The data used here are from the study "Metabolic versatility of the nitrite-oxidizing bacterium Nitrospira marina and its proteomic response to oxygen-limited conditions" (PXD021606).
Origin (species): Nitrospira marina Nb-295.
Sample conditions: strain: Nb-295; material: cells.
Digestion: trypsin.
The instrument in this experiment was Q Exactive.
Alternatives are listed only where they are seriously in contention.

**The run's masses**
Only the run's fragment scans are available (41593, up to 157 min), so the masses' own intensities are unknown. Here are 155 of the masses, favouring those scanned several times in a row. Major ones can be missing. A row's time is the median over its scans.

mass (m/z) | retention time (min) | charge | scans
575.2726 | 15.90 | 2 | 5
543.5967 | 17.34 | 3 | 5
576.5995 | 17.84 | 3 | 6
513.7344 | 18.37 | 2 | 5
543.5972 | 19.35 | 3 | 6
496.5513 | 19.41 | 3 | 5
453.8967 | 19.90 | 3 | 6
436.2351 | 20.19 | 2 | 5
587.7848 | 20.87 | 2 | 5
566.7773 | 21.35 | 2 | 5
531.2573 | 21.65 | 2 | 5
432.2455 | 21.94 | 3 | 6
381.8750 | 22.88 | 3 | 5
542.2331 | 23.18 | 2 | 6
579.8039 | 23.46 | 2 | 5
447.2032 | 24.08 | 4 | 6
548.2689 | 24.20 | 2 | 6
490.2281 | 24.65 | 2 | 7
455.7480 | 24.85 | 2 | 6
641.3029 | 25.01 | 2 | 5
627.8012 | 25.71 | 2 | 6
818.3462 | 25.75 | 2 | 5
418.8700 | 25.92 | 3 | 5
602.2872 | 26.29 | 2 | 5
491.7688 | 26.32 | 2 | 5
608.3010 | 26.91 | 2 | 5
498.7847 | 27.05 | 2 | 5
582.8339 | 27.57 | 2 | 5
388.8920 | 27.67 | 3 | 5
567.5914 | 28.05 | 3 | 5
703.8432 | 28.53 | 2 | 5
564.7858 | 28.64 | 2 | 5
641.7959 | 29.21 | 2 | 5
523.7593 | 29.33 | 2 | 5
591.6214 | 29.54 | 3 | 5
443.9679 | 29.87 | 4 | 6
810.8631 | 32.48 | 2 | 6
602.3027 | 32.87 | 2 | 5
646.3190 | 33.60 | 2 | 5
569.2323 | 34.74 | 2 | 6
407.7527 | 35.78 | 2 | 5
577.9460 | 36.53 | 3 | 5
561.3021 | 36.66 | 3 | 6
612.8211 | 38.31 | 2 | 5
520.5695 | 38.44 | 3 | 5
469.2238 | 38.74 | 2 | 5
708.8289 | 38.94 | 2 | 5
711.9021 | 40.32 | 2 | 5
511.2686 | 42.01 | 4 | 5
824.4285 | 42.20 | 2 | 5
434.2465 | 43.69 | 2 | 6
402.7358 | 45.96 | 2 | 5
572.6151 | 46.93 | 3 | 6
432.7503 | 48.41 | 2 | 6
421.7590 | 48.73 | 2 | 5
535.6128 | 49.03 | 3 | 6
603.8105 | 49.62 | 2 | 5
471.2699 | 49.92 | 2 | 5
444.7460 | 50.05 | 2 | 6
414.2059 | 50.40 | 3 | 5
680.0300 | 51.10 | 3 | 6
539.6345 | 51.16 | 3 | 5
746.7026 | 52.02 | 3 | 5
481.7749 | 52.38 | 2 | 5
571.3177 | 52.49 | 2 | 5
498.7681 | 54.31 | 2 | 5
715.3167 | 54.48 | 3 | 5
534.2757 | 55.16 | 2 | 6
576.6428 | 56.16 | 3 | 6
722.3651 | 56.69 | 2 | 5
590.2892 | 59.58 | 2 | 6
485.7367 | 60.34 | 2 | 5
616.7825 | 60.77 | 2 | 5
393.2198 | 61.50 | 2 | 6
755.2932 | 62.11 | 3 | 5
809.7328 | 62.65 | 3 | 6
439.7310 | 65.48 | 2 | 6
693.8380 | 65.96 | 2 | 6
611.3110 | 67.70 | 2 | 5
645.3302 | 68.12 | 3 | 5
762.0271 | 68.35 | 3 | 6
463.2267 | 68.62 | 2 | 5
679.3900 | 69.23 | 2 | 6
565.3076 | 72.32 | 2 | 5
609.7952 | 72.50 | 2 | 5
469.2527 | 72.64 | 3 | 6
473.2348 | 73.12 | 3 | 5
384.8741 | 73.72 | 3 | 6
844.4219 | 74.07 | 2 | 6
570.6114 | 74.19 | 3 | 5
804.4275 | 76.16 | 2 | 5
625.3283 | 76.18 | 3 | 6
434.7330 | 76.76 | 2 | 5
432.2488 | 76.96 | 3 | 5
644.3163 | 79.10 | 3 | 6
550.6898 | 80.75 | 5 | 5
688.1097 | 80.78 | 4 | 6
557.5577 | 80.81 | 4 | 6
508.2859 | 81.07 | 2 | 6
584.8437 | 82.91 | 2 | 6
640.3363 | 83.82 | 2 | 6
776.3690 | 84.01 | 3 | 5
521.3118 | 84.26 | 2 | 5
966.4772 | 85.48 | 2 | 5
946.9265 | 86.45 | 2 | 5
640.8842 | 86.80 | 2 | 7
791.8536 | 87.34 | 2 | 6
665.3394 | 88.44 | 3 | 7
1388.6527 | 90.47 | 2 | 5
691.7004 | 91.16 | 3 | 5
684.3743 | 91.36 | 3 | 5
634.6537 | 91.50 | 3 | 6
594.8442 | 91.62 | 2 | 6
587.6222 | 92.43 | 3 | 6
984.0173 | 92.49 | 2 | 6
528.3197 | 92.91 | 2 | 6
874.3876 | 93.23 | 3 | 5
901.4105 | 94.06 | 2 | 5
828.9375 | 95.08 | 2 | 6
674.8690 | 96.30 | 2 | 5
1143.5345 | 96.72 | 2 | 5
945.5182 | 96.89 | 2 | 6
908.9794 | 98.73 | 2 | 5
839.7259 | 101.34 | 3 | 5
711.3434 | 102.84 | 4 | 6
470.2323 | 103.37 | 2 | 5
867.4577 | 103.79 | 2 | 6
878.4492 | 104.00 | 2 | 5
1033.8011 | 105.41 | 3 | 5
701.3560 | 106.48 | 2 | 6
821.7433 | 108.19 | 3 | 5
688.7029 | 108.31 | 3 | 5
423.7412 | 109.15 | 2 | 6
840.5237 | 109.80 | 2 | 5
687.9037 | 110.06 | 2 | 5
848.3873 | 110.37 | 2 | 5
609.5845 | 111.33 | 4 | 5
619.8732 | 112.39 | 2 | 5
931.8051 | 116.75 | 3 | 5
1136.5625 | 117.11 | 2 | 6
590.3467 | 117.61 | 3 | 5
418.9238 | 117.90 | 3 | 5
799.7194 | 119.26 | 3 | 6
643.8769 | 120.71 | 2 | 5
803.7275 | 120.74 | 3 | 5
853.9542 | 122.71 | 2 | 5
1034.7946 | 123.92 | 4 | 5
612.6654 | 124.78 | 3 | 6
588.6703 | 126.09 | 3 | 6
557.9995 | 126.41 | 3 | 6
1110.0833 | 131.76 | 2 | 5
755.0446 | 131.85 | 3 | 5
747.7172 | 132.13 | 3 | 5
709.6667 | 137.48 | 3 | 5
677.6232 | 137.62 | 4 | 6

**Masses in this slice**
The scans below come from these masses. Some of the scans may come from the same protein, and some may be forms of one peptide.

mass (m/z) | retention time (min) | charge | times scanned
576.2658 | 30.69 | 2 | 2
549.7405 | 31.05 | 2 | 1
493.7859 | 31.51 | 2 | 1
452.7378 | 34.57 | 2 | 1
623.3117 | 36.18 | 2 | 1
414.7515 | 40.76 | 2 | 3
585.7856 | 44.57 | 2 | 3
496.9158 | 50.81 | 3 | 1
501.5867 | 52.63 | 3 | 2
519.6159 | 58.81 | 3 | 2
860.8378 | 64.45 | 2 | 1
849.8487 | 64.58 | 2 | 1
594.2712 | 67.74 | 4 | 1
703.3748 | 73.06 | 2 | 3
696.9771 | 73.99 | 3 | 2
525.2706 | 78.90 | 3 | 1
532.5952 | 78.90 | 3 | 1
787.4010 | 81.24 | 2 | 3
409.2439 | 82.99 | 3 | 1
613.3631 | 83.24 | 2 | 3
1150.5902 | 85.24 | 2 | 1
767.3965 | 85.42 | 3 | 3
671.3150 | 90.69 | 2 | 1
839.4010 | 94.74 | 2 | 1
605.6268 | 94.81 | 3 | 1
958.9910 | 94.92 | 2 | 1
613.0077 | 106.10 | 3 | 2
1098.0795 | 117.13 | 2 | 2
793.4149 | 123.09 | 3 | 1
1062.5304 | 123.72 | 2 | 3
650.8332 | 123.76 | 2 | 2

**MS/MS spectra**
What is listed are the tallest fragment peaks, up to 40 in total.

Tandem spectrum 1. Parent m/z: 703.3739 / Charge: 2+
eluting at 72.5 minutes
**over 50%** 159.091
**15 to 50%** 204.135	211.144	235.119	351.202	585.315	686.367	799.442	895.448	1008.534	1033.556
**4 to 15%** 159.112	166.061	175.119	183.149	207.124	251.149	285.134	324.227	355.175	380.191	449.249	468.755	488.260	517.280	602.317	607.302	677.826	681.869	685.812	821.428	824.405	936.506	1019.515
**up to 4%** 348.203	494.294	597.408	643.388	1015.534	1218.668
Fragment ions: imm(W) at 159.091; y2 at 204.135; internal PH-CO at 207.124; internal PH at 235.119; internal HL at 251.149; internal HF at 285.134; internal PHL at 348.203; y3 at 351.202; b3-H2O at 355.175; internal PHLT at 449.249; y8^2+ at 468.755; y4 at 488.260; y9^2+ at 517.280; y5 at 585.315; b5 at 607.302; y6 at 686.367; y7 at 799.442; b7 at 821.428; y8 at 936.506; y9-H2O at 1015.534; y9 at 1033.556
Candidate peptides:
  VAW[Oxidation]PHLTPHFGK: 70%
Protein: Plastocyanin-like domain-containing protein (NITMOv2_3660, A0A0K2GHG0, Nitrospira moscoviensis), if the peptide is right

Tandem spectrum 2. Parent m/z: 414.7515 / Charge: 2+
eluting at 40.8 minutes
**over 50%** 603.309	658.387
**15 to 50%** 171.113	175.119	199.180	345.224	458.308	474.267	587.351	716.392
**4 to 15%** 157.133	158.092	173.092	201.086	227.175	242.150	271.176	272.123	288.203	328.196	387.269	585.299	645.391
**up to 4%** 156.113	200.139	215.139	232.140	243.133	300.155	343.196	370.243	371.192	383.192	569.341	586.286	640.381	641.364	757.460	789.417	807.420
Fragment ions: no ion series assigned
Candidate peptides: unknown

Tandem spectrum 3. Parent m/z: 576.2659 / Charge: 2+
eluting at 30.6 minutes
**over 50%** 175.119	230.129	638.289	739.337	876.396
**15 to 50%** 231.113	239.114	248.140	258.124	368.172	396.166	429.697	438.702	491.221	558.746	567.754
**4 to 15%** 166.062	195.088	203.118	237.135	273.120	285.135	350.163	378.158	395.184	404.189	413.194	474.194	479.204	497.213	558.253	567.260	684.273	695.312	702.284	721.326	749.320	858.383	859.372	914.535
Fragment ions: y1 at 175.119; internal HT at 239.114; a2 at 248.140; b2-H2O at 258.124; y2-NH3 at 273.120; internal FH at 285.135; b3-H2O at 395.184; b3-NH3 at 396.166; y3 at 404.189; b3 at 413.194; y7-H2O^2+ at 429.697; y7^2+ at 438.702; y4-NH3 at 474.194; y4 at 491.221; b4-NH3 at 497.213; prec-H2O^2+ at 567.260; prec-NH3^2+ at 567.754; y5 at 638.289; y6-H2O at 721.326; y6 at 739.337; y7-H2O at 858.383; y7-NH3 at 859.372; y7 at 876.396
Candidate peptides:
  QFHTFSNDR: 99%
Protein: Plastocyanin-like domain-containing protein (NITMOv2_3660, A0A0K2GHG0, Nitrospira moscoviensis)

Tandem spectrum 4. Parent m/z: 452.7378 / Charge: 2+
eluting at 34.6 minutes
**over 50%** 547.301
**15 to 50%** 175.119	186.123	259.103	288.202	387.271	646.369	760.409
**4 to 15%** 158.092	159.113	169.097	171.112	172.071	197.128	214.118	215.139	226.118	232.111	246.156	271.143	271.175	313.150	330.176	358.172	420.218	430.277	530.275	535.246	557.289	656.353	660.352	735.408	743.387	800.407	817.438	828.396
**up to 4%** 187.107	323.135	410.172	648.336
Fragment ions: y1-NH3 at 158.092; internal GN at 172.071; y1 at 175.119; internal NV-CO at 186.123; internal NV at 214.118; b3 at 259.103; y2-NH3 at 271.175; y2 at 288.202; a4 at 330.176; b4 at 358.172; y3 at 387.271; y4-NH3 at 530.275; y4 at 547.301; y5 at 646.369; y6-NH3 at 743.387; y6 at 760.409; y7-NH3 at 800.407; y7 at 817.438
Candidate peptides:
  SGNVC[Carbamidomethyl]VLR: 99%
Protein: Gamma-glutamyl phosphate reductase (proA, A0A0K2GFW8, Nitrospira moscoviensis)

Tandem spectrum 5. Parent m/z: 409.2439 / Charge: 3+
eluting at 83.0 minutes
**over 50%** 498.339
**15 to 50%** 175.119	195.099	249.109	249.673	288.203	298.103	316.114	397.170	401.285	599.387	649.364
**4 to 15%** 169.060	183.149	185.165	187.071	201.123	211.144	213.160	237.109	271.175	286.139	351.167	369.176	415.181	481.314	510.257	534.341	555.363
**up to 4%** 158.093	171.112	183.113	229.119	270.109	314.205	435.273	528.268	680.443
Fragment ions: y1-NH3 at 158.093; b2-H2O at 169.060; y1 at 175.119; internal VT-H2O at 183.113; internal PL-CO at 183.149; internal VI-CO at 185.165; b2 at 187.071; internal VT at 201.123; internal PL at 211.144; internal VI at 213.160; internal EV at 229.119; y4^2+ at 249.673; y2-NH3 at 271.175; y2 at 288.203; b3-H2O at 298.103; internal IVT at 314.205; b3 at 316.114; b4-H2O at 397.170; y3 at 401.285; b4 at 415.181; y4-NH3 at 481.314; y4 at 498.339; b5-H2O at 510.257; b5 at 528.268; y5 at 599.387; y6-H2O at 680.443
Candidate peptides:
  ADEVIVTPLIR: 99%
Protein: ATP citrate lyase, alpha subunit (aclA, A0A0K2G940, Nitrospira moscoviensis)

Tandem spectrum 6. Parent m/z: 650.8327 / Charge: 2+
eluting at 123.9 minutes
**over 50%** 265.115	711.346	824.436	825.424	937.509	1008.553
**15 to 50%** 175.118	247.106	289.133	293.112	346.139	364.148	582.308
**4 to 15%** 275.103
Fragment ions: y1 at 175.118; a2 at 265.115; b2-H2O at 275.103; y2-NH3 at 289.133; b2 at 293.112; b3-H2O at 346.139; b3 at 364.148; y4 at 582.308; y5 at 711.346; y6 at 824.436; y7 at 937.509; y8 at 1008.553
Candidate peptides:
  EYALLEYLMR: 99%
Protein: DNA-binding response regulator in two-component regulatory system with CusS (cusR, A0A0K2G6T7, Nitrospira moscoviensis)

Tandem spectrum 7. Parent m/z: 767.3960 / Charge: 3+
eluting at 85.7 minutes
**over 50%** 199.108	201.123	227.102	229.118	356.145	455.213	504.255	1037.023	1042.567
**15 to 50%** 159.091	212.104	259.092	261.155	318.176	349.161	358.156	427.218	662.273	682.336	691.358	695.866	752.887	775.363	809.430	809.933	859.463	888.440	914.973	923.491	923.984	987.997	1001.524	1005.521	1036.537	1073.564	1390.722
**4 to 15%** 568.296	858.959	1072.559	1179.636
Fragment ions: imm(W) at 159.091; internal PE-CO at 199.108; a2 at 201.123; internal NP at 212.104; internal PE at 227.102; b2 at 229.118; internal EE at 259.092; y2 at 261.155; y3 at 318.176; internal PNH at 349.161; internal PEE at 356.145; a4 at 427.218; b4 at 455.213; y4 at 504.255; internal PEEVI at 568.296; internal PEEVIN at 682.336; y18^3+ at 691.358; y12^2+ at 695.866; y13^2+ at 752.887; y14^2+ at 809.430; y14^2+ M+1 at 809.933; y15^2+ at 858.959; y15^2+ M+1 at 859.463; y16-NH3^2+ at 914.973; y16^2+ at 923.491; y17^2+ at 987.997; y18^2+ at 1036.537; y9 at 1042.567; y10 at 1179.636; y12 at 1390.722
Candidate peptides:
  IDPEEVINPNHPNLTIWGNK: 99%
Protein: 2-oxoglutarate:ferredoxin oxidoreductase delta subunit (forD, A0A0K2G932, Nitrospira moscoviensis)

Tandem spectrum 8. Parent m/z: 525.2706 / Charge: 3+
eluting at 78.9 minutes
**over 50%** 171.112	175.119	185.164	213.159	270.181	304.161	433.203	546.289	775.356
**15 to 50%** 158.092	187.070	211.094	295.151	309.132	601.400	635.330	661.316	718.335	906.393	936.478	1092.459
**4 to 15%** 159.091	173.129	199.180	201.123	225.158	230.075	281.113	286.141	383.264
Fragment ions: y1-NH3 at 158.092; b2 at 171.112; y1 at 175.119; internal VI-CO at 185.164; internal GE at 187.070; internal VI at 213.159; internal GGD at 230.075; b3 at 270.181; internal VGE at 286.141; y2 at 304.161; b4 at 383.264; y3 at 433.203; y4 at 546.289; y5 at 661.316; y6 at 718.335; y7 at 775.356; y8 at 906.393; y10 at 1092.459
Candidate peptides:
  AVVIVGEMGGDLEER: 99%
Protein: ATP citrate lyase, alpha subunit (aclA, A0A0K2G940, Nitrospira moscoviensis)

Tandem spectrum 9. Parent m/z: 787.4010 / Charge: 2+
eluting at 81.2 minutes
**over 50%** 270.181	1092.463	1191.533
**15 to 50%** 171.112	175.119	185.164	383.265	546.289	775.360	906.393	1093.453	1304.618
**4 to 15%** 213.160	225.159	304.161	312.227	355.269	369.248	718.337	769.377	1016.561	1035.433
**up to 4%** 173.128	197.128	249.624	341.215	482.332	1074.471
The same neutral mass as scan 8, in a different charge state, but 2 min later. Shared peaks include that scan's b4, y1, y2, y4, y6, y7, y8 and y10.
Fragment ions: b2 at 171.112; y1 at 175.119; internal VI-CO at 185.164; internal VI at 213.160; b3 at 270.181; y2 at 304.161; internal VVI at 312.227; a4 at 355.269; internal VIVG at 369.248; b4 at 383.265; b5 at 482.332; y4 at 546.289; y6 at 718.337; y7 at 775.360; y8 at 906.393; y9 at 1035.433; y10 at 1092.463; y11 at 1191.533; y12 at 1304.618
Candidate peptides:
  AVVIVGEMGGDLEER: 99%
Protein: ATP citrate lyase, alpha subunit (aclA, A0A0K2G940, Nitrospira moscoviensis)

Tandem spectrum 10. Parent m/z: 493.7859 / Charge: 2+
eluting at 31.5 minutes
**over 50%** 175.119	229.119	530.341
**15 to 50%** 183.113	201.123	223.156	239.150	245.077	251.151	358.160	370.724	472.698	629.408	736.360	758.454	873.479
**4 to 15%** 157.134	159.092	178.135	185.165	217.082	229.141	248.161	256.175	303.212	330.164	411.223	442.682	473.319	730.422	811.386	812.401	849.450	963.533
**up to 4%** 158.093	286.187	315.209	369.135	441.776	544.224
Fragment ions: y1-NH3 at 158.093; y1 at 175.119; a2 at 201.123; internal DE-CO at 217.082; b2 at 229.119; internal DE at 245.077; y2-NH3 at 286.187; y2 at 303.212; y6^2+ at 315.209; a3 at 330.164; b3 at 358.160; y7-H2O^2+ at 370.724; y4 at 473.319; y5 at 530.341; y6 at 629.408; y7 at 758.454; y8 at 873.479
Candidate peptides:
  LDEVGGLKR: 99%
Protein: Uncharacterized protein (NITMOv2_4505, A0A0K2GJ28, Nitrospira moscoviensis)

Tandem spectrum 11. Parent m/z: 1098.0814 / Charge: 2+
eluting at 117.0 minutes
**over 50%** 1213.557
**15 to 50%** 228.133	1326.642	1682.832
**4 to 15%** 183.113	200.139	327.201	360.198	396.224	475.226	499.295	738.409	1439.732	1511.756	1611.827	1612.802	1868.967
Fragment ions: no ion series assigned
Candidate peptides: no peptide assigned

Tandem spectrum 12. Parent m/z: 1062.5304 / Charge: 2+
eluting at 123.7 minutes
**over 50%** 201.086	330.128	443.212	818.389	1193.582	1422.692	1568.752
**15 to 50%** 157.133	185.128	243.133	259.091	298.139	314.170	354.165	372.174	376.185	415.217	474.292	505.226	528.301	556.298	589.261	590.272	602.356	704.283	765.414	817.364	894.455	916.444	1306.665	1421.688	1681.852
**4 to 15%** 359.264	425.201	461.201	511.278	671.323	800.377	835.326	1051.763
Fragment ions: a2 at 157.133; b2 at 185.128; b3 at 314.170; internal AEE at 330.128; internal EEL-H2O at 354.165; y3 at 359.264; internal EEL at 372.174; a4 at 415.217; b4-H2O at 425.201; b4 at 443.212; y4 at 474.292; a5 at 528.301; b5 at 556.298
Candidate peptides:
  IAEELMFGEASTGAQNDLVK via the M+1 peak: 80%
Protein: ATP-dependent zinc metalloprotease FtsH (ftsH, A0A0K2GHB2, Nitrospira moscoviensis), if the peptide is right

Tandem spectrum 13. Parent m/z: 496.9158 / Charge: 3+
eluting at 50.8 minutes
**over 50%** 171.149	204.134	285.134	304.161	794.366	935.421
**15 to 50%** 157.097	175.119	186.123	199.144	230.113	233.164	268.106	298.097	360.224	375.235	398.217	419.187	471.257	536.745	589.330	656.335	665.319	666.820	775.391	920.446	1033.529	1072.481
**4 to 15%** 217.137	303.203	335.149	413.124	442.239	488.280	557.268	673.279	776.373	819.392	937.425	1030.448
Fragment ions: b2 at 157.097; y2-H2O at 186.123; y2 at 204.134; y3 at 303.203; y4 at 360.224; internal LFH at 398.217; internal HC[Carbamidomethyl]D at 413.124; y5-NH3 at 471.257; y5 at 488.280; y10^2+ at 536.745; y6 at 589.330; y12^2+ at 666.820; y8 at 775.391; y9 at 935.421; y10 at 1072.481
Candidate peptides:
  GVLFHC[Carbamidomethyl]DATQGVGK: 99%
Protein: Cysteine desulfurase IscS (iscS, A0A0K2GIC1, Nitrospira moscoviensis)

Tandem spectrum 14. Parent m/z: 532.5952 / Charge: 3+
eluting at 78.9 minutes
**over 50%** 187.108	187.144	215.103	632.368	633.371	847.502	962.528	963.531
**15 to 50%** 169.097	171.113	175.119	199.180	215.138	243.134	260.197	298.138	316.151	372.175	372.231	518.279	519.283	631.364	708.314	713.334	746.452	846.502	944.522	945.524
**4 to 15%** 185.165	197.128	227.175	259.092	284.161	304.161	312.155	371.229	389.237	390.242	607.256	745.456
Fragment ions: no ion series assigned
Candidate peptides: none found

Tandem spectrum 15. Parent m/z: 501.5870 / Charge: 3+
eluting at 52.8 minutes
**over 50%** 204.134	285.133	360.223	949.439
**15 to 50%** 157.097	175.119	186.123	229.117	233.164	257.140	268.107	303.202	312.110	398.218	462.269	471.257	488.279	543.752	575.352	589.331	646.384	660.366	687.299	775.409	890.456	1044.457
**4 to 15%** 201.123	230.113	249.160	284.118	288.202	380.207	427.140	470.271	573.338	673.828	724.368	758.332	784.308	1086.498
Against scan 13, the neutral mass is about 14.01 Da heavier. Shared peaks include that scan's b2, y2, y3, y4, y5 and y6. Shifted by that mass, divided by the ion's charge: that scan's y9 to 949.439, y10 to 1086.498, y10^2+ to 543.752, y12^2+ to 673.828.
Fragment ions: b2 at 157.097; y2-H2O at 186.123; y2 at 204.134; internal TQ at 230.113; internal FH-CO at 257.140; internal HC[Propionamide]-CO at 284.118; internal FH at 285.133; y3 at 303.202; internal HC[Propionamide] at 312.110; y4 at 360.223; internal LFH at 398.218; internal HC[Propionamide]D at 427.140; y5-NH3 at 471.257; y5 at 488.279; y10^2+ at 543.752; y6 at 589.331; y7 at 660.366; y12^2+ at 673.828; y9 at 949.439; y10 at 1086.498
Candidate peptides:
  GVLFHC[Propionamide]DATQGVGK: 75%
Protein: Cysteine desulfurase IscS (iscS, A0A0K2GIC1, Nitrospira moscoviensis), if the peptide is right

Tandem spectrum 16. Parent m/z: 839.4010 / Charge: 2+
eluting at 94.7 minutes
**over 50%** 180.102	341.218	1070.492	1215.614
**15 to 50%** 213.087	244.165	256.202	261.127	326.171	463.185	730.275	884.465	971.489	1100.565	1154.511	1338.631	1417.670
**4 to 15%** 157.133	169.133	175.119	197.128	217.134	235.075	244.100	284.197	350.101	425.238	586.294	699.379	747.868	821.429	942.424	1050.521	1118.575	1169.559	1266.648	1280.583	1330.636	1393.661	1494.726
Fragment ions: no ion series assigned
Candidate peptides: not identified

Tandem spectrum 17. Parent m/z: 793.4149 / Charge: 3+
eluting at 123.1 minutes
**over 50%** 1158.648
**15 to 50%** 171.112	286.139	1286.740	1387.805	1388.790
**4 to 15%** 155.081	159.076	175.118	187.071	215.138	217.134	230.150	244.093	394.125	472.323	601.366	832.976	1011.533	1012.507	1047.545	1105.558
Fragment ions: no ion series assigned
Candidate peptides: unassigned

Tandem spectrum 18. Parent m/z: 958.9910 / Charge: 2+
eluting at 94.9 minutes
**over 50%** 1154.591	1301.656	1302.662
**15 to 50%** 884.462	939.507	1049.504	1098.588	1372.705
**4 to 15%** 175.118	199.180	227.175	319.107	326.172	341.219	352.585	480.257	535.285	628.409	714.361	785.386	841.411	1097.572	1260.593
Fragment ions: y1 at 175.118; a2 at 199.180; b2 at 227.175; internal GNM[Oxidation] at 319.107; internal VVAA at 341.219; y4 at 480.257; y6 at 714.361; y7 at 785.386; y8 at 884.462; y11 at 1097.572; y12 at 1154.591; y13 at 1301.656; y13 M+1 at 1302.662; y14 at 1372.705
Candidate peptides:
  ILGNM[Oxidation]AFGGGVVAAYAAYR: 99%
Protein: Ubiquinol oxidase (Electrogenic, proton-motive force generating) (NSPZN2_160044, A0ABN7LFD5, Nitrospira defluvii)

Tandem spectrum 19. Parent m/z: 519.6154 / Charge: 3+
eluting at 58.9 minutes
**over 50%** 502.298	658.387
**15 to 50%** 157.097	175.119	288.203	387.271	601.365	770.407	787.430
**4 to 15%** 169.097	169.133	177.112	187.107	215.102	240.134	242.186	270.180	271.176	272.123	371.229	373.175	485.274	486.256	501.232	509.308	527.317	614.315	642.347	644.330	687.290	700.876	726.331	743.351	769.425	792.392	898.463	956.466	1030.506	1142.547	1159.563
Fragment ions: b2 at 157.097; y1 at 175.119; internal VD-CO at 187.107; internal VD at 215.102; a3 at 242.186; b3 at 270.180; y2-NH3 at 271.176; internal GVD at 272.123; y2 at 288.203; internal LKE at 371.229; y3 at 387.271; y4-NH3 at 485.274; internal LKED at 486.256; internal KEDQ at 501.232; y4 at 502.298; b5-H2O at 509.308; b5 at 527.317; y5 at 601.365; b6 at 642.347; y11^2+ at 644.330; y6 at 658.387; y12^2+ at 700.876; y7-H2O at 769.425; b7 at 770.407; y7 at 787.430; y8-NH3 at 898.463; b9 at 956.466; y9 at 1030.506; y10 at 1159.563
Candidate peptides:
  GVLKEDQEGVDVLR: 99%
Protein: Uncharacterized protein (NSPZN2_160060, A0ABN7LDM9, Nitrospira defluvii)

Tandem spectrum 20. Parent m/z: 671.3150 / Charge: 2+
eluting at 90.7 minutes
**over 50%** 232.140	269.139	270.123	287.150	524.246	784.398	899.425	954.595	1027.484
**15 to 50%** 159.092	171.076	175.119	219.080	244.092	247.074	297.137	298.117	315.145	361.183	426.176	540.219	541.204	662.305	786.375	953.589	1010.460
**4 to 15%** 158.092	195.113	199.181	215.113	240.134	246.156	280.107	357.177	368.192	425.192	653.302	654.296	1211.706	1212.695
Fragment ions: y1-NH3 at 158.092; imm(W) at 159.092; y1 at 175.119; y2-NH3 at 215.113; y2 at 232.140; internal QD at 244.092; a2 at 287.150; b2-H2O at 297.137; b2-NH3 at 298.117; b2 at 315.145; internal QDL at 357.177; y3 at 361.183; b3-H2O at 425.192; b3-NH3 at 426.176; y4 at 524.246; b4-H2O at 540.219; b4-NH3 at 541.204; b5-H2O at 653.302; prec-H2O^2+ at 662.305; y6 at 784.398; y7 at 899.425; y8-NH3 at 1010.460; y8 at 1027.484
Candidate peptides:
  QWQDLFYEGR: 99%
Protein: Acetolactate synthase (ilvI, A0A0K2G8J7, Nitrospira moscoviensis)

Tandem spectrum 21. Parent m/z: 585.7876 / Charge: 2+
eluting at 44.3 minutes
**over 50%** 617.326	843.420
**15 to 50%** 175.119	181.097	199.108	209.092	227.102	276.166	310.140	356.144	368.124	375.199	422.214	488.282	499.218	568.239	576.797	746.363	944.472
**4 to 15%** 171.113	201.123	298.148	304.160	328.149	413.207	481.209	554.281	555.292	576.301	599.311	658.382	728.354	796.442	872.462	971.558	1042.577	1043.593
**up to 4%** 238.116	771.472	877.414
Fragment ions: y1 at 175.119; a2 at 199.108; b2-H2O at 209.092; b2 at 227.102; y2 at 304.160; b3-H2O at 310.140; b3 at 328.149; internal PEE at 356.144; y3 at 375.199; y7-H2O^2+ at 413.207; y7^2+ at 422.214; y4 at 488.282; y5-H2O at 599.311; y5 at 617.326; y6-H2O at 728.354; y6 at 746.363; y7 at 843.420; y8 at 944.472
Candidate peptides:
  EPTPEEIAER: 99%
Protein: RNA polymerase sigma factor SigA (rpoD, A0ABN7KH75, Nitrospira defluvii)

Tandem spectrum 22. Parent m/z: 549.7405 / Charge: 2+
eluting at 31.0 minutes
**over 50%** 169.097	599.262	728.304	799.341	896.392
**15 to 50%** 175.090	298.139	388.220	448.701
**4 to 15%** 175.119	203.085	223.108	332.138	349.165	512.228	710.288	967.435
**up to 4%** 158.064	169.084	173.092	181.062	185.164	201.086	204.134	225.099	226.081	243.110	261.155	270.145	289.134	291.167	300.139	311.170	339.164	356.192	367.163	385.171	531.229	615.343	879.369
Fragment ions: internal AP at 169.097; internal AE-CO at 173.092; a2 at 175.090; y1 at 175.119; internal AE at 201.086; b2 at 203.085; internal PAE at 298.139; b3 at 300.139; y2-NH3 at 332.138; y2 at 349.165; internal PAES at 385.171; y7^2+ at 448.701; y3 at 512.228; y4 at 599.262; y5-H2O at 710.288; y5 at 728.304; y6 at 799.341; y7-NH3 at 879.369; y7 at 896.392; y8 at 967.435
Candidate peptides:
  MAPAESYC[Propionamide]R: 90%
Protein: Ferredoxin oxidoreductase (NSPZN2_10340, A0ABM8QFF9, Nitrospira defluvii)

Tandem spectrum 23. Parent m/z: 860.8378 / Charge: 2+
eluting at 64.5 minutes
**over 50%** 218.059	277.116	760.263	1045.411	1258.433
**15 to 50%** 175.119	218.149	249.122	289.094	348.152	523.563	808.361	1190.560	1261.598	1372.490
Fragment ions: b2 at 218.059; y2 at 218.149; b3 at 289.094; y6 at 760.263; y8 at 1045.411; b10 at 1258.433; b11 at 1372.490
Candidate peptides:
  GC[Carbamidomethyl]AQC[Carbamidomethyl]VWVC[Carbamidomethyl]DNMAK and a sodium ion in place of a proton (+21.982 Da), position not fixed by the fragments: 90%
Protein: 2-oxoglutarate:ferredoxin oxidoreductase, epsilon subunit (forE, A0A0K2G817, Nitrospira moscoviensis)

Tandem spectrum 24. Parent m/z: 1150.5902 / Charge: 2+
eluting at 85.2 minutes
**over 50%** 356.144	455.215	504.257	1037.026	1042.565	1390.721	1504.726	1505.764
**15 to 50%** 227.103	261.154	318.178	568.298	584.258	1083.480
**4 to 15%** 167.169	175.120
The same neutral mass as scan 7, in a different charge state and at about the same time. Recurring here: scan 7's b4, y2, y3, y4, y9 and y12.
Fragment ions: internal PE at 227.103; y2 at 261.154; y3 at 318.178; internal PEE at 356.144; b4 at 455.215; y4 at 504.257; internal PEEVI at 568.298; b5 at 584.258; y9 at 1042.565; y12 at 1390.721
Candidate peptides:
  IDPEEVINPNHPNLTIWGNK: 90%
Protein: 2-oxoglutarate:ferredoxin oxidoreductase delta subunit (forD, A0A0K2G932, Nitrospira moscoviensis)

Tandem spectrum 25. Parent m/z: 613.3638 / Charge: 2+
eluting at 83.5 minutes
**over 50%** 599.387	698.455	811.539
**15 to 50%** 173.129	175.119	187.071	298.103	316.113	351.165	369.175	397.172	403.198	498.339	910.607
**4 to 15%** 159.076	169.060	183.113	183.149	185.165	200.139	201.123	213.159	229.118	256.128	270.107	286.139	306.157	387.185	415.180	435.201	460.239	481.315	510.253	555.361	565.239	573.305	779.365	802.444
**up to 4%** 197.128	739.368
Same neutral mass as scan 5, in a different charge state and at about the same time. Recurring here: scan 5's b2, b3, b4, y1, y4 and y5.
Fragment ions: a2 at 159.076; b2-H2O at 169.060; internal VT-CO at 173.129; y1 at 175.119; internal VT-H2O at 183.113; internal VI-CO at 185.165; b2 at 187.071; internal VT at 201.123; internal VI at 213.159; internal EV at 229.118; b3-H2O at 298.103; b3 at 316.113; a4 at 387.185; b4-H2O at 397.172; b4 at 415.180; y4-NH3 at 481.315; y4 at 498.339; b5-H2O at 510.253; y5 at 599.387; y6 at 698.455; y7 at 811.539; y8 at 910.607
Candidate peptides:
  ADEVIVTPLIR: 99%
Protein: ATP citrate lyase, alpha subunit (aclA, A0A0K2G940, Nitrospira moscoviensis)

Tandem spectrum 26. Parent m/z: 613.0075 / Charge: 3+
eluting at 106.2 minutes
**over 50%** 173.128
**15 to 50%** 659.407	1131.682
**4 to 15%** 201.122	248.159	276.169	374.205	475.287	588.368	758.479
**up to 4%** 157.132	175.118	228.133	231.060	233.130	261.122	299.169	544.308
Fragment ions: a2 at 173.128; b2 at 201.122; internal LN at 228.133; internal DD at 231.060; internal PY-CO at 233.130; y2 at 248.159; internal PY at 261.122; internal FK at 276.169; internal ALN at 299.169; internal PYL at 374.205; y4 at 475.287; internal PYLVA at 544.308; y5 at 588.368; y6 at 659.407; y7 at 758.479; y10 at 1131.682
Candidate peptides:
  TVDDFKPYLVALNLTK: 90%
Protein: Radical SAM superfamily protein, putative Coenzyme PQQ synthesis protein E (NIDE0561, D8PAS6, Nitrospira defluvii)

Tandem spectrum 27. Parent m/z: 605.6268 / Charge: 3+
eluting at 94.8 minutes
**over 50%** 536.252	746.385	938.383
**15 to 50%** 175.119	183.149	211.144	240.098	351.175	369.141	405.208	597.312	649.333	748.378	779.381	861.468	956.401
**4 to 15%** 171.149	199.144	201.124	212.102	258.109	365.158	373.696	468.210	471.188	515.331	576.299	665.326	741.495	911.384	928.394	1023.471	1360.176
Fragment ions: y1 at 175.119; internal LP-CO at 183.149; internal LP at 211.144; b2-H2O at 240.098; b2 at 258.109; b3-H2O at 369.141; y6^2+ at 373.696; y3 at 405.208; b4-H2O at 468.210; internal YVGE[Cation:Na] at 471.188; y4 at 536.252; y5 at 649.333; y11^2+ at 665.326; y6 at 746.385; y13^2+ at 779.381; b8-H2O at 938.383; b8 at 956.401
Candidate peptides:
  EQEVYVGELPLMTER, carrying a sodium ion in place of a proton (+21.982 Da) at an undetermined site: 90%
Protein: DNA-directed RNA polymerase subunit beta (rpoB, A0A0K2GAJ6, Nitrospira moscoviensis)

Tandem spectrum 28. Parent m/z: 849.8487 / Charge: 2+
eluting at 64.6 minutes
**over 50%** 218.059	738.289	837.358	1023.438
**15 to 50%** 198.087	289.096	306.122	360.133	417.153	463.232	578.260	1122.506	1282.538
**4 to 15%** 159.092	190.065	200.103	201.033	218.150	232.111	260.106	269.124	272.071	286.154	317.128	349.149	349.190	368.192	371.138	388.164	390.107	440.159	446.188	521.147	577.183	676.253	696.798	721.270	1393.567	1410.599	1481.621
Relative to scan 23, this peptide measures about 21.98 Da lighter. Shared peaks include scan 23's b2, b3 and y2. Shifted by that mass: that scan's y6 to 738.289, y8 to 1023.438.
Fragment ions: imm(W) at 159.092; a2 at 190.065; internal AQ at 200.103; b2 at 218.059; y2 at 218.150; internal C[Carbamidomethyl]V-CO at 232.111; internal C[Carbamidomethyl]V at 260.106; internal VW at 286.154; b3 at 289.096; internal NMA at 317.128; y3 at 349.190; internal C[Carbamidomethyl]AQ at 360.133; internal QC[Carbamidomethyl]V at 388.164; internal C[Carbamidomethyl]DN at 390.107; b4 at 417.153; internal C[Carbamidomethyl]VW at 446.188; y4 at 463.232; internal C[Carbamidomethyl]DNM at 521.147; b5 at 577.183; y5 at 578.260; b6 at 676.253; y11-H2O^2+ at 696.798; y6-NH3 at 721.270; y6 at 738.289; y7 at 837.358; y8 at 1023.438; y9 at 1122.506; y10 at 1282.538; y11-NH3 at 1393.567; y11 at 1410.599; y12 at 1481.621
Candidate peptides:
  GC[Carbamidomethyl]AQC[Carbamidomethyl]VWVC[Carbamidomethyl]DNMAK: 99%
Protein: 2-oxoglutarate:ferredoxin oxidoreductase, epsilon subunit (forE, A0A0K2G817, Nitrospira moscoviensis)

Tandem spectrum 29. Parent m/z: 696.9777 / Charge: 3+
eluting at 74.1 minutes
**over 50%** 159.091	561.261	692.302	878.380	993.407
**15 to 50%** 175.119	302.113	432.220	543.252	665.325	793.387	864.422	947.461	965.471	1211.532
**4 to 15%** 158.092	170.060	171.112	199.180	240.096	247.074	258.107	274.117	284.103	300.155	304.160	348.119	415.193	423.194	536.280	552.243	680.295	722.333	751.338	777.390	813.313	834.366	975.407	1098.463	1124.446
Fragment ions: y1-NH3 at 158.092; imm(W) at 159.091; b2 at 171.112; y1 at 175.119; internal EQ-H2O at 240.096; internal MD at 247.074; internal EQ at 258.107; internal DW-CO at 274.117; b3 at 300.155; internal DW at 302.113; y2 at 304.160; internal TMD at 348.119; y3-NH3 at 415.193; y3 at 432.220; b5 at 536.280; y4-H2O at 543.252; y4 at 561.261; b6 at 665.325; y5 at 692.302; b8 at 793.387; b9 at 864.422; y6 at 878.380; b10-H2O at 947.461; b10 at 965.471; y7-H2O at 975.407; y7 at 993.407; y8 at 1124.446; b12 at 1211.532
Candidate peptides:
  LGEVHEGAATMDWMEQER: 99%
Protein: Elongation factor G (fusA, A0A0K2G9I2, Nitrospira moscoviensis)

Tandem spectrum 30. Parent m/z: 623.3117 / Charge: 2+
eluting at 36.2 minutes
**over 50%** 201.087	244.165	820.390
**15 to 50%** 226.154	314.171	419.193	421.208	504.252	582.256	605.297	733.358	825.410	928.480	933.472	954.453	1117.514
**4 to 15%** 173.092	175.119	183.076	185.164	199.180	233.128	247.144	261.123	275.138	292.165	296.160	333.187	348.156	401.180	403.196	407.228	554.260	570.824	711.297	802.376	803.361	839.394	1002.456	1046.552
Fragment ions: y2-H2O at 226.154; y2 at 244.165; b2-NH3 at 275.138; b2 at 292.165; internal PYS at 348.156; b3-H2O at 403.196; y3 at 407.228; internal PYSA at 419.193; b3 at 421.208; internal PYSAY at 582.256; y7 at 825.410; b7 at 839.394; y8 at 954.453; b8 at 1002.456; y9 at 1117.514
Candidate peptides:
  KYEPYSAYPK: 99%
Protein: NADH-quinone oxidoreductase subunit D (nuoD, D8P9V6, Nitrospira defluvii)

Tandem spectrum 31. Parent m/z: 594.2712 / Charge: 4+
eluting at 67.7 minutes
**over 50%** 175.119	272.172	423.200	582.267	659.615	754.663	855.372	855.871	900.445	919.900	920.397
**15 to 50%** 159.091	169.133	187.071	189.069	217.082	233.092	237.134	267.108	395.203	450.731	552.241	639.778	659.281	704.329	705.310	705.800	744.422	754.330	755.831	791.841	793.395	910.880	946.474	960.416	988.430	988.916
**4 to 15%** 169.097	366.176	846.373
Fragment ions: imm(W) at 159.091; y1 at 175.119; internal GE at 187.071; internal VH at 237.134; internal HE at 267.108; internal EVH at 366.176; internal GEVH at 423.200; y8^2+ at 582.267; y9^2+ at 639.778; y16^3+ at 659.281; b7-H2O at 704.329; y10^2+ at 705.310; y19^3+ at 754.330; y19^3+ M+1 at 754.663; y11^2+ at 755.831; b8 at 793.395; y14-H2O^2+ at 846.373; y14^2+ at 855.372; y14^2+ M+1 at 855.871; y15-H2O^2+ at 910.880; y15^2+ at 919.900; y15^2+ M+1 at 920.397; y7-NH3 at 960.416; y16^2+ at 988.430
Candidate peptides:
  LGEVHEGAATMDWMEQERER: 99%
Protein: Elongation factor G (fusA, A0A0K2G9I2, Nitrospira moscoviensis)

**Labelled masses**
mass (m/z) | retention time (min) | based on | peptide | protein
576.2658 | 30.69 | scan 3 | QFHTFSNDR | Plastocyanin-like domain-containing protein (A0A0K2GHG0)
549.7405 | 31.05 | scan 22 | MAPAESYC[Propionamide]R | Ferredoxin oxidoreductase (A0ABM8QFF9)
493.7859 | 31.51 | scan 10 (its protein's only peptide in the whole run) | LDEVGGLKR | Uncharacterized protein (A0A0K2GJ28) (rests on one peptide)
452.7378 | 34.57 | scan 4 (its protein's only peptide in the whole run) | SGNVC[Carbamidomethyl]VLR | proA (rests on one peptide)
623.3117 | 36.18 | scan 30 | KYEPYSAYPK | nuoD
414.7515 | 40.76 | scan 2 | not assigned | -
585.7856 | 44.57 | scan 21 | EPTPEEIAER | rpoD
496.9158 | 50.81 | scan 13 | GVLFHC[Carbamidomethyl]DATQGVGK | iscS
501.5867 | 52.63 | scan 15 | GVLFHC[Propionamide]DATQGVGK (uncertain) | iscS, if the peptide is right
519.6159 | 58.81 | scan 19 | GVLKEDQEGVDVLR | Uncharacterized protein (A0ABN7LDM9)
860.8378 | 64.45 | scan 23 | GC[Carbamidomethyl]AQC[Carbamidomethyl]VWVC[Carbamidomethyl]DNMAK and a sodium ion in place of a proton (+21.982 Da), position not fixed by the fragments | forE
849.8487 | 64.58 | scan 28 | GC[Carbamidomethyl]AQC[Carbamidomethyl]VWVC[Carbamidomethyl]DNMAK | forE
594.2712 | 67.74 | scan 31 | LGEVHEGAATMDWMEQERER | fusA
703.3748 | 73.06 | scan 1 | VAW[Oxidation]PHLTPHFGK (uncertain) | Plastocyanin-like domain-containing protein (A0A0K2GHG0), if the peptide is right
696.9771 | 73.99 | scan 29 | LGEVHEGAATMDWMEQER | fusA
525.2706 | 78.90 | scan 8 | AVVIVGEMGGDLEER | aclA
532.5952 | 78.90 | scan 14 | not assigned | -
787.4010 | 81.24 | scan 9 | AVVIVGEMGGDLEER | aclA
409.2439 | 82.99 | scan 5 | ADEVIVTPLIR | aclA
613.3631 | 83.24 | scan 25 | ADEVIVTPLIR | aclA
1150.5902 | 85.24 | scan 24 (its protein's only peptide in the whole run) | IDPEEVINPNHPNLTIWGNK | forD (rests on one peptide)
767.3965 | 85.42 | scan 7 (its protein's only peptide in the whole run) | IDPEEVINPNHPNLTIWGNK | forD (rests on one peptide)
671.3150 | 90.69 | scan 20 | QWQDLFYEGR | ilvI
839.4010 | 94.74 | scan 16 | not assigned | -
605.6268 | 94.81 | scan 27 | EQEVYVGELPLMTER with a sodium ion in place of a proton (+21.982 Da) (unlocalised) | rpoB
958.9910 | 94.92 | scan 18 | ILGNM[Oxidation]AFGGGVVAAYAAYR | Ubiquinol oxidase (Electrogenic, proton-motive force generating) (A0ABN7LFD5)
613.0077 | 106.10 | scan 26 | TVDDFKPYLVALNLTK | Radical SAM superfamily protein, putative Coenzyme PQQ synthesis protein E (D8PAS6)
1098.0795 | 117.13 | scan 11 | not assigned | -
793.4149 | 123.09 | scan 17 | not assigned | -
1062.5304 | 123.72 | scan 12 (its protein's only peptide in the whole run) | IAEELMFGEASTGAQNDLVK via the M+1 peak (uncertain) | ftsH, if the peptide is right (rests on one peptide)
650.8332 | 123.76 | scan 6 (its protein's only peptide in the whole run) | EYALLEYLMR | cusR (rests on one peptide)

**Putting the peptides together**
- Scans 5, 8, 9 and 25: 2 peptides of ATP citrate lyase, alpha subunit (aclA, A0A0K2G940, Nitrospira moscoviensis). These scans cover residues 225-239 and 346-356 of its 606 residues.
- Scans 29 and 31: 2 peptides of Elongation factor G (fusA, A0A0K2G9I2, Nitrospira moscoviensis). These scans cover residues 40-59 of its 693 residues.